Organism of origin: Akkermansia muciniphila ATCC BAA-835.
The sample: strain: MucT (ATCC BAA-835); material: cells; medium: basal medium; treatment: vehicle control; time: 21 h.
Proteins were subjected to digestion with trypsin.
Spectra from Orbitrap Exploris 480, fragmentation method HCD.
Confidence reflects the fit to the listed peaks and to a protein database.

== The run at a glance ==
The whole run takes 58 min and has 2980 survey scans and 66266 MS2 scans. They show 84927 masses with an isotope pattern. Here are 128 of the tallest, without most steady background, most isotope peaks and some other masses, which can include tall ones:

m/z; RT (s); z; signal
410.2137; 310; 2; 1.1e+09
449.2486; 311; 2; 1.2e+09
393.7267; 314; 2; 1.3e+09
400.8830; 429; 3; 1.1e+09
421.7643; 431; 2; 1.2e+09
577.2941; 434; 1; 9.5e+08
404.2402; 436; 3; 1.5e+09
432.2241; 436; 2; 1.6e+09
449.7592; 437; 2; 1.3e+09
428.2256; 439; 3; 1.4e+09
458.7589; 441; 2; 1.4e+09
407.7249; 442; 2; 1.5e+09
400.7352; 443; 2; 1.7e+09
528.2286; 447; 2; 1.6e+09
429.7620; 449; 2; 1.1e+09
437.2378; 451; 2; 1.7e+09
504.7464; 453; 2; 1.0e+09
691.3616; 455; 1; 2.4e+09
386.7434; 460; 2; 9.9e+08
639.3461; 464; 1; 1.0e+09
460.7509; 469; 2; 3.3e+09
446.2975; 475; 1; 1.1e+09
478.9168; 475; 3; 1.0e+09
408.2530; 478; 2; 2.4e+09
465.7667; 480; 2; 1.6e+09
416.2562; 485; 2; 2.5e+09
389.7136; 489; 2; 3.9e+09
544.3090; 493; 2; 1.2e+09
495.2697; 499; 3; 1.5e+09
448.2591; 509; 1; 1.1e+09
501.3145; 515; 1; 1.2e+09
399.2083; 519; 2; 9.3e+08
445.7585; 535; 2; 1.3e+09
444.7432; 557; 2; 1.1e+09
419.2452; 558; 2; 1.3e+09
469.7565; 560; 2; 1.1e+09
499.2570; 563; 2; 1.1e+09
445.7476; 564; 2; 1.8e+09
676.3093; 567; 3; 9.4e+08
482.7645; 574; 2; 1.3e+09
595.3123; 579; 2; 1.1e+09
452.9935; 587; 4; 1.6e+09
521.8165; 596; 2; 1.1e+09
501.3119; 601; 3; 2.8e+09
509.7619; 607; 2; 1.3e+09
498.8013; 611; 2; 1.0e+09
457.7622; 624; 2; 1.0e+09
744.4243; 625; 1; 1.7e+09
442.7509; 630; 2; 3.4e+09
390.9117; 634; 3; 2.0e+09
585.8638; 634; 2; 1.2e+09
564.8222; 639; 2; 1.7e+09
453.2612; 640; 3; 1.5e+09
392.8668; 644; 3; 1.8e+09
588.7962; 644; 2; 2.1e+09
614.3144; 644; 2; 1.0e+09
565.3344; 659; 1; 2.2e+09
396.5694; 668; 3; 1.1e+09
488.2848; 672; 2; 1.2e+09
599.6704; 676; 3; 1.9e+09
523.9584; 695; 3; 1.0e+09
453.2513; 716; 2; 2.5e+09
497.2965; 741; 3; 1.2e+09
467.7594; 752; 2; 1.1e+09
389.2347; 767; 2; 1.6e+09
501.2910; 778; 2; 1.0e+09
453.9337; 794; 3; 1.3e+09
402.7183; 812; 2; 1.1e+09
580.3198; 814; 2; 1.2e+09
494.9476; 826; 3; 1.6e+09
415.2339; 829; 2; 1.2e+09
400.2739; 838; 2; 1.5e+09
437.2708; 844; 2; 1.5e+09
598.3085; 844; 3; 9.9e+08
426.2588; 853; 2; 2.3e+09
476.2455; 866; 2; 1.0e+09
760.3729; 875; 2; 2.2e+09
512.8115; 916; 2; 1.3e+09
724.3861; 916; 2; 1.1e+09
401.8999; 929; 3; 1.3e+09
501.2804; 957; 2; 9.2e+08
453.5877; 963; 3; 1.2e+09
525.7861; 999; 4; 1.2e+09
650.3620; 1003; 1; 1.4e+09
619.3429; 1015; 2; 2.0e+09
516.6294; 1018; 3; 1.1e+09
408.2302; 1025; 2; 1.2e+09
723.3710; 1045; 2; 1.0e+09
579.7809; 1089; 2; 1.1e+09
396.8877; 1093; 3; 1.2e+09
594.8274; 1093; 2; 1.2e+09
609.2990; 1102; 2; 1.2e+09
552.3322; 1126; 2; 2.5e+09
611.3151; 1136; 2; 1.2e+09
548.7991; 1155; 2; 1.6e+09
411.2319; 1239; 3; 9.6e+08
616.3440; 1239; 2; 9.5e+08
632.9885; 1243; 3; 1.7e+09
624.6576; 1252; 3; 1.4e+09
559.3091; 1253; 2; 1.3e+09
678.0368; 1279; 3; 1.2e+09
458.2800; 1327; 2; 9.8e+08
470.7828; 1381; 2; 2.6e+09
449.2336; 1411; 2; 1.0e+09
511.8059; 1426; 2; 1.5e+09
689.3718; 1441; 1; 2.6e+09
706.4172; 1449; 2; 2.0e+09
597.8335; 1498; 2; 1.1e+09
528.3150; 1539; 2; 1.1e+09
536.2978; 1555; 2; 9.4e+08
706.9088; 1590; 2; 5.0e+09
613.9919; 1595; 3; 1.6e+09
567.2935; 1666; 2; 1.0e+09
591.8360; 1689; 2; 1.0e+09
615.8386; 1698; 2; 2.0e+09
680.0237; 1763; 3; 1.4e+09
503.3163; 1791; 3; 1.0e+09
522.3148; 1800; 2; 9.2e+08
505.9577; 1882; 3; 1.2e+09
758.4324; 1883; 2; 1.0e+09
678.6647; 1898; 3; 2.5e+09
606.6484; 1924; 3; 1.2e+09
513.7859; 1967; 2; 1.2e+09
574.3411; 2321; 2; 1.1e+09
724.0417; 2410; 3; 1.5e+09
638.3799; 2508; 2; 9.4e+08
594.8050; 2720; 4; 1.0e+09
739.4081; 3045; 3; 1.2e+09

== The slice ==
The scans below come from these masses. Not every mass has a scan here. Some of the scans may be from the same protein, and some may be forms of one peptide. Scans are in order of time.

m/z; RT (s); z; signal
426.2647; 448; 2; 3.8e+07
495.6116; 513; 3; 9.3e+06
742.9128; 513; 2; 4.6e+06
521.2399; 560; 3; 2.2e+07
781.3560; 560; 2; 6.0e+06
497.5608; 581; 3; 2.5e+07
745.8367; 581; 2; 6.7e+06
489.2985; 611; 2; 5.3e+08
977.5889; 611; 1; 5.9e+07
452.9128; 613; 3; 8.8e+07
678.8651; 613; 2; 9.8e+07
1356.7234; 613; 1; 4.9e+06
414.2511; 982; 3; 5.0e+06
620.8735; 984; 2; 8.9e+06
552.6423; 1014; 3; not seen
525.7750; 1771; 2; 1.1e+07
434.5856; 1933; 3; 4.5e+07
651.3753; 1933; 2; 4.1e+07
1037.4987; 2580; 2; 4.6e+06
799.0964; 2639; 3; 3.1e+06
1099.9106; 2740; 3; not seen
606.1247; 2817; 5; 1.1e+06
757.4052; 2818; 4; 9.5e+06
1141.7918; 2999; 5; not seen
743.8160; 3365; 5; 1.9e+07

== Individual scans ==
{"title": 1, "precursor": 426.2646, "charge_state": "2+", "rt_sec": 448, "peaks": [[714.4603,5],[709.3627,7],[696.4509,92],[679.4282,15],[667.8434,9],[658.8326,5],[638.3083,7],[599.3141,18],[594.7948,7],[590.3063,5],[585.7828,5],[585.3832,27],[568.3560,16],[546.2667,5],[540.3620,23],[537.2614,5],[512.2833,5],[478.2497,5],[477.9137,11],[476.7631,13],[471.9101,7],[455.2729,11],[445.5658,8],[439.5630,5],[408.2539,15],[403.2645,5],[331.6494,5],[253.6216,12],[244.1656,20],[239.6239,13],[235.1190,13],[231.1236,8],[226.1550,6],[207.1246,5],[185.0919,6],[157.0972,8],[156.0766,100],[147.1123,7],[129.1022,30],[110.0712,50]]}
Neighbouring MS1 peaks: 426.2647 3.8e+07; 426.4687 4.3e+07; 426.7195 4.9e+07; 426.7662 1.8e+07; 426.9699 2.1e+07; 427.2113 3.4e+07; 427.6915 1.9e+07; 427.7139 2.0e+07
Fragment ions: {"156.0766": "y_1 +H", "455.2729": "b_4", "568.3560": "b_5 +I", "696.4509": "b_6 +K", "679.4282": "b_6-NH3", "540.3620": "a_5", "110.0712": "imm. H"}
Candidate sequences:
* RLGQIKH, 0.85
Source protein: Peptidase M20 (Amuc_1759, B2UMM1)

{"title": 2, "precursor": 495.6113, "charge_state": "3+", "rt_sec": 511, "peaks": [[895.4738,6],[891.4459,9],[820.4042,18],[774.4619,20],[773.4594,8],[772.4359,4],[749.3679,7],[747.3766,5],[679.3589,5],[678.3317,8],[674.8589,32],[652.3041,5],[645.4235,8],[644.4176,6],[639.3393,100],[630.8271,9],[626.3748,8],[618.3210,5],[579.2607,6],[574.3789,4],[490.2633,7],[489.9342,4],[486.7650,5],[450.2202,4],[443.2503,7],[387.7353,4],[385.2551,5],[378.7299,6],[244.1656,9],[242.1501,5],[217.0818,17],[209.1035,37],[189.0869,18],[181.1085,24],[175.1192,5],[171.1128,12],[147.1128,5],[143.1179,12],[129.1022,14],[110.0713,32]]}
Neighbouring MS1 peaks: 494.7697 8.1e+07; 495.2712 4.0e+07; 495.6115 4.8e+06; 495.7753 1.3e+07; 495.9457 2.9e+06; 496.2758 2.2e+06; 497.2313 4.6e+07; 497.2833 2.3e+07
Fragment ions: {"175.1192": "y_1 +R", "385.2551": "y_3 +PI", "489.9342": "prec-NH3 3+"}
Candidate sequences:
* KEQSKLNSNAPIR, 0.60
Source protein: Uncharacterized protein (Amuc_0222, B2UMB6), if the peptide is right

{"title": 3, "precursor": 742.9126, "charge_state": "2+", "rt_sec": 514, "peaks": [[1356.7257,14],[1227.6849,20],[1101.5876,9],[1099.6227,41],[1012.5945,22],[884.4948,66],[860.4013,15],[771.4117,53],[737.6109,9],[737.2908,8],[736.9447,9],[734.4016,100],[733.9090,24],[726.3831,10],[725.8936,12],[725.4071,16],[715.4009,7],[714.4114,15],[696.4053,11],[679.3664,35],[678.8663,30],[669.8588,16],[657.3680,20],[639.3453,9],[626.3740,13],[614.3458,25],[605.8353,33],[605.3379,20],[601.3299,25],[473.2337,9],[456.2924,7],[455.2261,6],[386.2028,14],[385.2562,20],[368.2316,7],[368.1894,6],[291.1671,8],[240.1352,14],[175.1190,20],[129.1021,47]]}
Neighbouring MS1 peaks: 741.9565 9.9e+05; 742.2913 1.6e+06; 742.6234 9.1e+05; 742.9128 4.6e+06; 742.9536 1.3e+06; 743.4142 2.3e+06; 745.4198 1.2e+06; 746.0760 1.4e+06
Fragment ions: {"175.1190": "y_1 +R", "385.2562": "y_3 +PI", "456.2924": "y_4 +A", "657.3680": "y_6 +SN", "771.4117": "y_7 +N", "884.4948": "y_8 +L", "1012.5945": "y_9 +K", "1099.6227": "y_10 +S", "1227.6849": "y_11 +Q", "614.3458": "y_11 2+", "1356.7257": "y_12 +E", "678.8663": "y_12 2+", "386.2028": "b_3 +KEQ", "473.2337": "b_4 +S", "601.3299": "b_5 +K", "714.4114": "b_6 +L", "368.2316": "y_3-NH3", "605.3379": "y_11-H2O 2+", "605.8353": "y_11-NH3 2+", "669.8588": "y_12-H2O 2+", "240.1352": "b_2-H2O", "368.1894": "b_3-H2O", "455.2261": "b_4-H2O", "696.4053": "b_6-H2O", "733.9090": "prec-H2O 2+", "734.4016": "prec-NH3 2+", "679.3664": "y_12 2+ M+1"}
Candidate sequences:
* KEQSKLNSNAPIR, 0.99
Source protein: Uncharacterized protein (Amuc_0222, B2UMB6)

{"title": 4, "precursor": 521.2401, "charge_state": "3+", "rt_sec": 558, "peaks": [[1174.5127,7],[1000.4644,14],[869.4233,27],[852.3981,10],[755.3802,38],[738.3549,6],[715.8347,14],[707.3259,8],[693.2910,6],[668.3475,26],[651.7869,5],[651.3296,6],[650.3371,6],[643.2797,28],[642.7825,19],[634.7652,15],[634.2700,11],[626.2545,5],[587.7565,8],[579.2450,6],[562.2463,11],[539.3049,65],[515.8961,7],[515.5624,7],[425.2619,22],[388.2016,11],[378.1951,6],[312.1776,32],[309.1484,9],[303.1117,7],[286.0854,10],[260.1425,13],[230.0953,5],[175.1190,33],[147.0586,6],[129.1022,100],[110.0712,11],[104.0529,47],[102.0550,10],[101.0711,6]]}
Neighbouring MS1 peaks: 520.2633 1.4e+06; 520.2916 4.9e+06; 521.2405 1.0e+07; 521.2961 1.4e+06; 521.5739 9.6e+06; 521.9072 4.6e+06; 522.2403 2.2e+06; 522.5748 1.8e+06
Fragment ions: {"175.1190": "y_1 +R", "312.1776": "y_2 +H", "425.2619": "y_3 +L", "539.3049": "y_4 +N", "668.3475": "y_5 +E", "755.3802": "y_6 +S", "378.1951": "y_6 2+", "869.4233": "y_7 +N", "1000.4644": "y_8 +M", "1174.5127": "y_9 +C(+71.04)", "587.7565": "y_9 2+", "651.7869": "y_10 2+ +Q", "715.8347": "y_11 2+ +K", "260.1425": "b_2 +MK", "388.2016": "b_3 +Q", "562.2463": "b_4 +C(+71.04)", "693.2910": "b_5 +M", "650.3371": "y_5-H2O", "738.3549": "y_6-NH3", "852.3981": "y_7-NH3", "579.2450": "y_9-NH3 2+", "642.7825": "y_10-H2O 2+", "643.2797": "y_10-NH3 2+", "707.3259": "y_11-NH3 2+", "515.5624": "prec-NH3 3+", "303.1117": "int(QC(+71.04))", "101.0711": "imm. Q", "102.0550": "imm. E", "104.0529": "imm. M", "110.0712": "imm. H", "515.8961": "prec-NH3 3+ M+1"}
Candidate sequences:
* MKQC(+71.04)MNSENLHR, 0.90
Source protein: Metal-sensitive transcriptional repressor (Amuc_1838, B2UN44)

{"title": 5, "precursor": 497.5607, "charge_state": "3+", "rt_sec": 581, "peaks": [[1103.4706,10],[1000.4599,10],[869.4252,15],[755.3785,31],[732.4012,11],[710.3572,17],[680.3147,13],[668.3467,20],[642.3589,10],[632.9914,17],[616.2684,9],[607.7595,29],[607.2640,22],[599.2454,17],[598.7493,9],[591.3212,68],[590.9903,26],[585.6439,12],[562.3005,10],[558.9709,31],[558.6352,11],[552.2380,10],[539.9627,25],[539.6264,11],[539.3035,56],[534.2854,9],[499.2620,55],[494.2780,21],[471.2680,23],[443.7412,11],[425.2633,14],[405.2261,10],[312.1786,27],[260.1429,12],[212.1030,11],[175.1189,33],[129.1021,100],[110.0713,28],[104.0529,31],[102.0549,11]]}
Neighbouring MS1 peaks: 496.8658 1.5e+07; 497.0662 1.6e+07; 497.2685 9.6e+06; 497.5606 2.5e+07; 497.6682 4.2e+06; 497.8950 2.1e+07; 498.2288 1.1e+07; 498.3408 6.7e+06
Against scan 4, the neutral mass is about 71.04 Da lighter. The peaks in common include scan 4's y_1, y_2, y_3, y_4, y_5, y_6, y_7 and y_8. Moved by the same mass, divided by the ion's charge: scan 4's y_9 to 1103.4706, y_9 2+ to 552.2380, y_10 2+ to 616.2684, y_11 2+ to 680.3147.
Fragment ions: {"175.1189": "y_1 +R", "312.1786": "y_2 +H", "425.2633": "y_3 +L", "539.3035": "y_4 +N", "668.3467": "y_5 +E", "755.3785": "y_6 +S", "869.4252": "y_7 +N", "1000.4599": "y_8 +M", "1103.4706": "y_9 +C", "552.2380": "y_9 2+", "616.2684": "y_10 2+ +Q", "680.3147": "y_11 2+ +K", "260.1429": "b_2 +MK", "607.2640": "y_10-H2O 2+", "607.7595": "y_10-NH3 2+", "102.0549": "imm. E", "104.0529": "imm. M", "110.0713": "imm. H"}
Candidate sequences:
* MKQCMNSENLHR, 0.99
Source protein: Metal-sensitive transcriptional repressor (Amuc_1838, B2UN44)

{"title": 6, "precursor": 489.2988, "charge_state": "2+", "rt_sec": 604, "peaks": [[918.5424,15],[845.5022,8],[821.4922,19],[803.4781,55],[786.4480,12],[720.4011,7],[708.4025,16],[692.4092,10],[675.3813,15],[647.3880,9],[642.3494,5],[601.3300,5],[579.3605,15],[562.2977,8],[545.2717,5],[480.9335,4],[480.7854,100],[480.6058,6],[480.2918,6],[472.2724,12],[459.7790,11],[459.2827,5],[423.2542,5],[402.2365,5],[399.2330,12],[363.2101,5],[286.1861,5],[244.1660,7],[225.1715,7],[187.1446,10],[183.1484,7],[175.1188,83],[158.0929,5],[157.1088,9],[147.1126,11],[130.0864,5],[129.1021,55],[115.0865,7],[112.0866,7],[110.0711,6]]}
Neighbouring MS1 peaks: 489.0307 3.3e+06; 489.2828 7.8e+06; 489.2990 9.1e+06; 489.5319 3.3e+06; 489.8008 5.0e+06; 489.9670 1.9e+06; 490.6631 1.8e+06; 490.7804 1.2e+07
Fragment ions: {"175.1188": "y_1 +R", "579.3605": "y_4 +YLK", "708.4025": "y_5 +E", "821.4922": "y_6 +I", "399.2330": "b_3 +RIE", "562.2977": "b_4 +Y", "675.3813": "b_5 +L", "803.4781": "b_6 +K", "157.1088": "y_1-H2O", "158.0929": "y_1-NH3", "286.1861": "y_2-NH3", "545.2717": "b_4-NH3", "786.4480": "b_6-NH3", "647.3880": "a_5", "480.2918": "prec-H2O 2+", "480.7854": "prec-NH3 2+", "112.0866": "imm. R-NH3"}
Candidate sequences:
* RIEYLKR, 0.99
Source protein: Uncharacterized protein (Amuc_0222, B2UMB6)

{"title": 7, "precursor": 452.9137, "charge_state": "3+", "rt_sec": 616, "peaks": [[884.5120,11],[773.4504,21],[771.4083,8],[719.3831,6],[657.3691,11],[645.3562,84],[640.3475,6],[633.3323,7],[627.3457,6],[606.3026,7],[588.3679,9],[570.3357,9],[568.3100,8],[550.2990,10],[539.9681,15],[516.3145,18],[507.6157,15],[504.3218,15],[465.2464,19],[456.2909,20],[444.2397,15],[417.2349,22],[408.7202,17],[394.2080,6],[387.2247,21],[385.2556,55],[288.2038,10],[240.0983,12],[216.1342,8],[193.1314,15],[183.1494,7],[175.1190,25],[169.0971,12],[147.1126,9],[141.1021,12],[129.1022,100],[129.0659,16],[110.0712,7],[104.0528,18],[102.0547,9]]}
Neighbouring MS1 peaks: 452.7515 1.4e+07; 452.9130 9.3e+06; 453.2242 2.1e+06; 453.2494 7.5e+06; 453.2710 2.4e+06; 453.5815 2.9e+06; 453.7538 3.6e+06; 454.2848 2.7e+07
Compared with scan 3, the neutral mass is about 128.09 Da lighter. Recurring here: that scan's y_1, y_3, y_4, y_6 and y_7.
Fragment ions: {"175.1190": "y_1 +R", "288.2038": "y_2 +I", "385.2556": "y_3 +P", "193.1314": "y_3 2+", "456.2909": "y_4 +A", "570.3357": "y_5 +N", "657.3691": "y_6 +S", "771.4083": "y_7 +N", "640.3475": "y_6-NH3", "240.0983": "b_2-H2O", "568.3100": "b_5-H2O", "102.0547": "a_1"}
Candidate sequences:
* EQSKLNSNAPIR, 0.99
Source protein: Uncharacterized protein (Amuc_0222, B2UMB6)

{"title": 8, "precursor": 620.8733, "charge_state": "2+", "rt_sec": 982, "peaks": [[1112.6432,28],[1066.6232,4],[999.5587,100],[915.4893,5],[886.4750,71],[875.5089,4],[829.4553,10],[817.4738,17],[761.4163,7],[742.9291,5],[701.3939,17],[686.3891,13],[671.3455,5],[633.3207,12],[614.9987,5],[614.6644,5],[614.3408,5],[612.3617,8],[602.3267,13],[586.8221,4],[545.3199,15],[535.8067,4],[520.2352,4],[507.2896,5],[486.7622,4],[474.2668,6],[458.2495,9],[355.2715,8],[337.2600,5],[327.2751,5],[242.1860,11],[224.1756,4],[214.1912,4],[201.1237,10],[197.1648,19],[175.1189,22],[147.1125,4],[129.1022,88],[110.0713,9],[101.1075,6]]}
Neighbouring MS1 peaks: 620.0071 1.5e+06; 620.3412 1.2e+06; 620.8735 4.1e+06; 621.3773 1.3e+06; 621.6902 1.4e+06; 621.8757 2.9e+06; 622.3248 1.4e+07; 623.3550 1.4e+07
Fragment ions: {"175.1189": "y_1 +R", "474.2668": "y_4 +AID", "602.3267": "y_5 +Q", "701.3939": "y_6 +V", "829.4553": "y_7 +Q", "886.4750": "y_8 +G", "999.5587": "y_9 +I", "1112.6432": "y_10 +I", "242.1860": "b_2 +KI", "355.2715": "b_3 +I", "1066.6232": "b_10", "224.1756": "b_2-H2O", "337.2600": "b_3-H2O", "101.1075": "a_1", "214.1912": "a_2", "327.2751": "a_3", "612.3617": "prec-NH3 2+"}
Candidate sequences:
* KIIGQVQAIDR, 0.99
Source protein: Metal-sensitive transcriptional repressor (Amuc_1838, B2UN44)
Another precursor seems to contribute: REQEKIEALKLESER/3 at m/z 620.01, with y_4 520.2352, y_5 633.3207, b_5 671.3455, y_6 761.4163

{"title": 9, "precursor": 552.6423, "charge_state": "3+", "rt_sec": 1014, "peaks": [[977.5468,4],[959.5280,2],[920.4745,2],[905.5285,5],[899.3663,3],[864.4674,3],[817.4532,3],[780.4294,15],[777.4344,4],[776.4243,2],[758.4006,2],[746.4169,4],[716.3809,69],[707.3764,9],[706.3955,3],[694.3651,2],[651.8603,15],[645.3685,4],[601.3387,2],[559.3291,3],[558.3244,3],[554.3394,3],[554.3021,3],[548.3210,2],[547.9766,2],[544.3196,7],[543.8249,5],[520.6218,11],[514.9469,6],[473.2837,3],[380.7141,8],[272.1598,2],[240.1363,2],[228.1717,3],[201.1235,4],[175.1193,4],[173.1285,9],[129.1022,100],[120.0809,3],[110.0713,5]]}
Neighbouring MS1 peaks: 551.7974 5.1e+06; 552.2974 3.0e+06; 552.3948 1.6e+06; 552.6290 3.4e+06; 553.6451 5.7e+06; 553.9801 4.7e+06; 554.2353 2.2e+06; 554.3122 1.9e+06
Fragment ions: none made
Candidate sequences: unidentified

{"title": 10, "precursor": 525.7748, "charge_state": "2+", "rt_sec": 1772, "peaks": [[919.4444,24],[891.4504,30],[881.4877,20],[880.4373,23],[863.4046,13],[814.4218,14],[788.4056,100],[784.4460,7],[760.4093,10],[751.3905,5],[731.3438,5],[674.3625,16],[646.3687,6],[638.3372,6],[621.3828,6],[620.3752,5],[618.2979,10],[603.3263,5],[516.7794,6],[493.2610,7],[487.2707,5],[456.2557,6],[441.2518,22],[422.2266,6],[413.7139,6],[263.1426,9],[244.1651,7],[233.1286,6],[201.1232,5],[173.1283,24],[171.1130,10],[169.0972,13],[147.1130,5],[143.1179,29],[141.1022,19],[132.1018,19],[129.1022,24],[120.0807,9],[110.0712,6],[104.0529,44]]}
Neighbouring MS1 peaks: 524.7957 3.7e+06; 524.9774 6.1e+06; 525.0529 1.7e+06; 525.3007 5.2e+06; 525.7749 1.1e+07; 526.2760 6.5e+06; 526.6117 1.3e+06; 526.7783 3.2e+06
Fragment ions: {"132.1018": "y_1 +I", "263.1426": "y_2 +M", "751.3905": "y_6", "880.4373": "y_7 +E", "171.1130": "b_2 +AV", "456.2557": "b_4 +ER", "603.3263": "b_5 +F", "674.3625": "b_6 +A", "788.4056": "b_7 +N", "919.4444": "b_8 +M", "863.4046": "y_7-NH3", "143.1179": "a_2", "646.3687": "a_6", "760.4093": "a_7", "891.4504": "a_8", "104.0529": "imm. M", "120.0807": "imm. F"}
Candidate sequences:
* AVERFANMI, 0.99
Source protein: Metal-sensitive transcriptional repressor (Amuc_1838, B2UN44)

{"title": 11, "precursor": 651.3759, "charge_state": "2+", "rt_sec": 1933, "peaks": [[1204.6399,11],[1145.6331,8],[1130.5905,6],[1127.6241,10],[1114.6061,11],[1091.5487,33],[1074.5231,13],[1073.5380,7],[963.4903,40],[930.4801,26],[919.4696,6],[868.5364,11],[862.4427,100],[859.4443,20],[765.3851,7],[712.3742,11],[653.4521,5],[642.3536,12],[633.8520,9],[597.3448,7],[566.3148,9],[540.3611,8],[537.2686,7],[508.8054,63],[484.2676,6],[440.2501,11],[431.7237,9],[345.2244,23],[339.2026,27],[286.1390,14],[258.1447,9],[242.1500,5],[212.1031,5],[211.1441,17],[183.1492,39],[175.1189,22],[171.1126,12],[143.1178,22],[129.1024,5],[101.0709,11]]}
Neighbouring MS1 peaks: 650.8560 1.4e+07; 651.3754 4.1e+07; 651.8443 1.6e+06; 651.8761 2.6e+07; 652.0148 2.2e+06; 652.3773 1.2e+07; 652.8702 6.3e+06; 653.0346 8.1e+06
Fragment ions: {"175.1189": "y_1 +R", "508.8054": "y_8 2+", "566.3148": "y_9 2+ +D", "171.1126": "b_2 +GI", "286.1390": "b_3 +D", "1127.6241": "b_10", "540.3611": "y_4-NH3", "868.5364": "y_7-NH3", "1114.6061": "y_9-NH3", "143.1178": "a_2", "258.1447": "a_3", "101.0709": "imm. Q"}
Candidate sequences:
* GIDMSQILLRR, 0.90
Source protein: Peptidase M20 (Amuc_1759, B2UMM1)
Another precursor seems to contribute: GLSIAFDLATHR/2 at m/z 650.86, with y_5 597.3448, y_6 712.3742, y_7 859.4443, y_8 930.4801, y_10 1130.5905

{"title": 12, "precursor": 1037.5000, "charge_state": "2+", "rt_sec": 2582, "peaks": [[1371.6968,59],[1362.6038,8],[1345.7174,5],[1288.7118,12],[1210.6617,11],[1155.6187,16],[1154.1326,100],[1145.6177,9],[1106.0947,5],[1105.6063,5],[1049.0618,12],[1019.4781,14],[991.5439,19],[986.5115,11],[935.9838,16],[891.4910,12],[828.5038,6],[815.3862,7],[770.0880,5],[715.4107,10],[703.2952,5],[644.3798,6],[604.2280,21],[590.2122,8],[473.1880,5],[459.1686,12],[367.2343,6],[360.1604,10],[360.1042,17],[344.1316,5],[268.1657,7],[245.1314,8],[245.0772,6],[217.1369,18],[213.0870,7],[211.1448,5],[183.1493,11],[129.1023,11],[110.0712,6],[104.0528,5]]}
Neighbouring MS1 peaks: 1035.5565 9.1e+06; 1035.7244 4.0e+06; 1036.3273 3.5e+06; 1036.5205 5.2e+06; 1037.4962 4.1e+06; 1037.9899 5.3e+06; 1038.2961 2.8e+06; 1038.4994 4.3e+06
Fragment ions: {"644.3798": "y_6", "715.4107": "y_7 +A", "828.5038": "y_8 +L", "1371.6968": "y_13", "245.1314": "b_2 +MI", "360.1604": "b_3 +D", "604.2280": "b_5 +ED", "703.2952": "b_6 +V", "129.1023": "y_1-H2O", "217.1369": "a_2", "360.1042": "int(DED)", "473.1880": "int(IDED)", "104.0528": "imm. M"}
Candidate sequences:
* MIDEDVPCEDVLAQLNAAK, 0.90
Source protein: Metal-sensitive transcriptional repressor (Amuc_1838, B2UN44)

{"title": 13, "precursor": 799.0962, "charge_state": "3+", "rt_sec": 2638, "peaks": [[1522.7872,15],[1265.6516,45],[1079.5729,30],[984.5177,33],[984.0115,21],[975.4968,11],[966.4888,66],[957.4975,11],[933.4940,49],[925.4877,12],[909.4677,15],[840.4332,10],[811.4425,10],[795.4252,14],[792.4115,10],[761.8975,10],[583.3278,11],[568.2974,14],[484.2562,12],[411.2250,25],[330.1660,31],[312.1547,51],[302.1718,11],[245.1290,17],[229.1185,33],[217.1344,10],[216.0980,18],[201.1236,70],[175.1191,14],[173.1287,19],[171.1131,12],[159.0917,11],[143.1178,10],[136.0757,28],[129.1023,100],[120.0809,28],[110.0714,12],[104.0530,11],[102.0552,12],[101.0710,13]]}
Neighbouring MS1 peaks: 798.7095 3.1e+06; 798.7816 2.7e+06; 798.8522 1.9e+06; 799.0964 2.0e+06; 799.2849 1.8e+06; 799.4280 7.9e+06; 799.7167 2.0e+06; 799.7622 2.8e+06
Fragment ions: {"175.1191": "y_1 +R", "568.2974": "y_5", "795.4252": "y_8 +GGL", "909.4677": "y_9 +N", "966.4888": "y_10 +G", "1079.5729": "y_11 +L", "1265.6516": "y_12 +W", "1522.7872": "y_15 +GTV", "761.8975": "y_15 2+", "933.4940": "y_18 2+ +PFV", "984.0115": "y_19 2+ +T", "229.1185": "b_2 +DL", "330.1660": "b_3 +T", "975.4968": "y_19-NH3 2+", "312.1547": "b_3-H2O", "411.2250": "b_4-H2O", "201.1236": "a_2", "302.1718": "a_3", "143.1178": "int(LG-CO)", "171.1131": "int(LG)", "217.1344": "int(PF-CO)", "245.1290": "int(PF)", "110.0714": "imm. H", "120.0809": "imm. F", "159.0917": "imm. W", "984.5177": "y_19 2+ M+1"}
Candidate sequences:
* DLTVTPFVGTVWLGNGGLAANHR, 0.90
Source protein: Uncharacterized protein (Amuc_2099, B2UPN0)

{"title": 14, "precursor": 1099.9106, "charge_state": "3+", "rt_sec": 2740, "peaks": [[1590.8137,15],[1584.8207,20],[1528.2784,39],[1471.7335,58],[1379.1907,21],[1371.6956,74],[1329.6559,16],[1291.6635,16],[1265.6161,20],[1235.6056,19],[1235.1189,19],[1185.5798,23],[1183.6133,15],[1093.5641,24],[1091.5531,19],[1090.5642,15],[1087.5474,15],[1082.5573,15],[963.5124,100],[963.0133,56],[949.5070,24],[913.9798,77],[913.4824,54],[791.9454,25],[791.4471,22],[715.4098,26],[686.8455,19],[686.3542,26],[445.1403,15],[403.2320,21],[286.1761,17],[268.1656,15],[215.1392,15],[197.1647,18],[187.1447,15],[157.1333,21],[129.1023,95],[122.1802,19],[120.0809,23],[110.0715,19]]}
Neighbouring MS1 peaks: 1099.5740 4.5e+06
Fragment ions: {"403.2320": "y_4", "715.4098": "y_7 +AQL", "1371.6956": "y_13", "686.3542": "y_13 2+", "1329.6559": "y_24 2+", "1379.1907": "y_25 2+ +V", "1471.7335": "y_27 2+ +GQ", "1528.2784": "y_28 2+ +I", "1584.8207": "y_29 2+ +I", "791.9454": "b_14 2+", "913.9798": "b_16 2+ +ED", "963.5124": "b_17 2+ +V", "1185.5798": "b_21 2+", "1235.1189": "b_22 2+ +V", "1291.6635": "b_23 2+ +L", "129.1023": "y_1-H2O", "1093.5641": "prec-H2O 3+", "445.1403": "int(PCED)"}
Candidate sequences:
* KIIGQVQ(+0.98)AIDRMIDEDVPCEDVLAQLNAAK picked at isotope +1, 0.85
Source protein: Metal-sensitive transcriptional repressor (Amuc_1838, B2UN44)

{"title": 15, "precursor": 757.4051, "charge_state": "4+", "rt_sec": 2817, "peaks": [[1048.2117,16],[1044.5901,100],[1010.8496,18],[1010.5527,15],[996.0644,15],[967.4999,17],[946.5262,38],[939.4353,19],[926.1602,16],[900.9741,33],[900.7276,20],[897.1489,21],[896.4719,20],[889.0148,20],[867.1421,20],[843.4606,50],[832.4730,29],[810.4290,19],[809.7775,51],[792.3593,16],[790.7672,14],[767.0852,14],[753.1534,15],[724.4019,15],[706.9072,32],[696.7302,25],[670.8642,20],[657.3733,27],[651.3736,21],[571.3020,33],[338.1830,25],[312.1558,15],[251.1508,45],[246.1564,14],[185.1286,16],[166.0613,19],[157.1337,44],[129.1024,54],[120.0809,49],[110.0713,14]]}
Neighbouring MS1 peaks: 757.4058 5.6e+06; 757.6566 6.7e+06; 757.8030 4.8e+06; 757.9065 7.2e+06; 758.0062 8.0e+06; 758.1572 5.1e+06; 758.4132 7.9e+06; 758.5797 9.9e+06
Fragment ions: {"651.3736": "y_11 2+", "832.4730": "y_14 2+ +FSK", "889.0148": "y_15 2+ +L", "946.5262": "y_16 2+ +D", "996.0644": "y_17 2+ +V", "1044.5901": "y_18 2+ +P", "696.7302": "y_18 3+", "897.1489": "y_23 3+", "926.1602": "y_24 3+ +S", "251.1508": "b_2 +IH", "338.1830": "b_3 +S", "792.3593": "b_7", "939.4353": "b_8 +F", "706.9072": "y_12-NH3 2+", "753.1534": "prec-NH3 4+", "312.1558": "int(PVD)", "110.0713": "imm. H", "120.0809": "imm. F"}
Candidate sequences:
* IHSPNENFPVDLFSKGIDMSQILLRR, 0.90
Source protein: Peptidase M20 (Amuc_1759, B2UMM1)

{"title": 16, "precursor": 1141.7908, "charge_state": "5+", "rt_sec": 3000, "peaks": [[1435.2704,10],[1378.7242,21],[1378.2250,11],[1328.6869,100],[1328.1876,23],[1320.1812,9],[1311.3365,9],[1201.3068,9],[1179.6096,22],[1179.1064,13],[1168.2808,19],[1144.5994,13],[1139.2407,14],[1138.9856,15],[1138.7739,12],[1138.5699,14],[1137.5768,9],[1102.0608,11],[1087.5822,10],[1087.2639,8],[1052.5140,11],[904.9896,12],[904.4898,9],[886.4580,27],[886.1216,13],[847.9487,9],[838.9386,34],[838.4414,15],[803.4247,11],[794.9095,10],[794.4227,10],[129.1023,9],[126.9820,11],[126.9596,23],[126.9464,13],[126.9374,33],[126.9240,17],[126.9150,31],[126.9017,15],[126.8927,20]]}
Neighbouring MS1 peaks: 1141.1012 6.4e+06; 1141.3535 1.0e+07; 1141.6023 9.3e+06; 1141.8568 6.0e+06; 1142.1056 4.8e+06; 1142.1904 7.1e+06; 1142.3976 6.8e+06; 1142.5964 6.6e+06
Fragment ions: none made
Candidate sequences: unidentified

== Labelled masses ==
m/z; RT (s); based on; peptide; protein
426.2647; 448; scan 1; RLGQIKH; Peptidase M20 (B2UMM1)
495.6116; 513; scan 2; KEQSKLNSNAPIR (uncertain); Uncharacterized protein (B2UMB6), if the peptide is right
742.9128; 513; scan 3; KEQSKLNSNAPIR; Uncharacterized protein (B2UMB6)
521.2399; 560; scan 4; MKQC(+71.04)MNSENLHR; Metal-sensitive transcriptional repressor (B2UN44)
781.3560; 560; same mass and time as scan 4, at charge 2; MKQC(+71.04)MNSENLHR; Metal-sensitive transcriptional repressor (B2UN44)
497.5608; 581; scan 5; MKQCMNSENLHR; Metal-sensitive transcriptional repressor (B2UN44)
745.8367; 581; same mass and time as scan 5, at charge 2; MKQCMNSENLHR; Metal-sensitive transcriptional repressor (B2UN44)
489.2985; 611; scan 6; RIEYLKR; Uncharacterized protein (B2UMB6)
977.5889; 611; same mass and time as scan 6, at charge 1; RIEYLKR; Uncharacterized protein (B2UMB6)
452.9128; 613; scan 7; EQSKLNSNAPIR; Uncharacterized protein (B2UMB6)
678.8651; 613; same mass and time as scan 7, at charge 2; EQSKLNSNAPIR; Uncharacterized protein (B2UMB6)
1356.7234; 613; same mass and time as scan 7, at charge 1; EQSKLNSNAPIR; Uncharacterized protein (B2UMB6)
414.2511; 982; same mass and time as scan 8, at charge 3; KIIGQVQAIDR; Metal-sensitive transcriptional repressor (B2UN44)
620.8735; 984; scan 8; KIIGQVQAIDR; Metal-sensitive transcriptional repressor (B2UN44)
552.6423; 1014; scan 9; not assigned; -
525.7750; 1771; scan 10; AVERFANMI; Metal-sensitive transcriptional repressor (B2UN44)
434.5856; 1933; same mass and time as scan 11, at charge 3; GIDMSQILLRR; Peptidase M20 (B2UMM1)
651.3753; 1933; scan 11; GIDMSQILLRR; Peptidase M20 (B2UMM1)
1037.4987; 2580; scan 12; MIDEDVPCEDVLAQLNAAK; Metal-sensitive transcriptional repressor (B2UN44)
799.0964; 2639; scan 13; DLTVTPFVGTVWLGNGGLAANHR; Uncharacterized protein (B2UPN0)
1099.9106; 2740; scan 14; KIIGQVQ(+0.98)AIDRMIDEDVPCEDVLAQLNAAK picked at isotope +1; Metal-sensitive transcriptional repressor (B2UN44)
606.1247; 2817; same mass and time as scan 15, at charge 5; IHSPNENFPVDLFSKGIDMSQILLRR; Peptidase M20 (B2UMM1)
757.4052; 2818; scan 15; IHSPNENFPVDLFSKGIDMSQILLRR; Peptidase M20 (B2UMM1)
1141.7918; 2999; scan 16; not assigned; -
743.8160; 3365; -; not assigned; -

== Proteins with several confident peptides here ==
- Scans 1, 11 and 15: 3 peptides of Peptidase M20 (Amuc_1759, B2UMM1). These scans cover residues 434-465 of its 465 residues.
- Scans 3, 6 and 7: 3 peptides of Uncharacterized protein (Amuc_0222, B2UMB6). These scans cover residues 14-20 and 22-34 of its 90 residues. Scan 2 may belong here too.
- Scans 4, 5, 8, 10, 12 and 14: 5 peptides of Metal-sensitive transcriptional repressor (Amuc_1838, B2UN44). These scans cover residues 1-12, 16-45 and 83-91 of its 91 residues.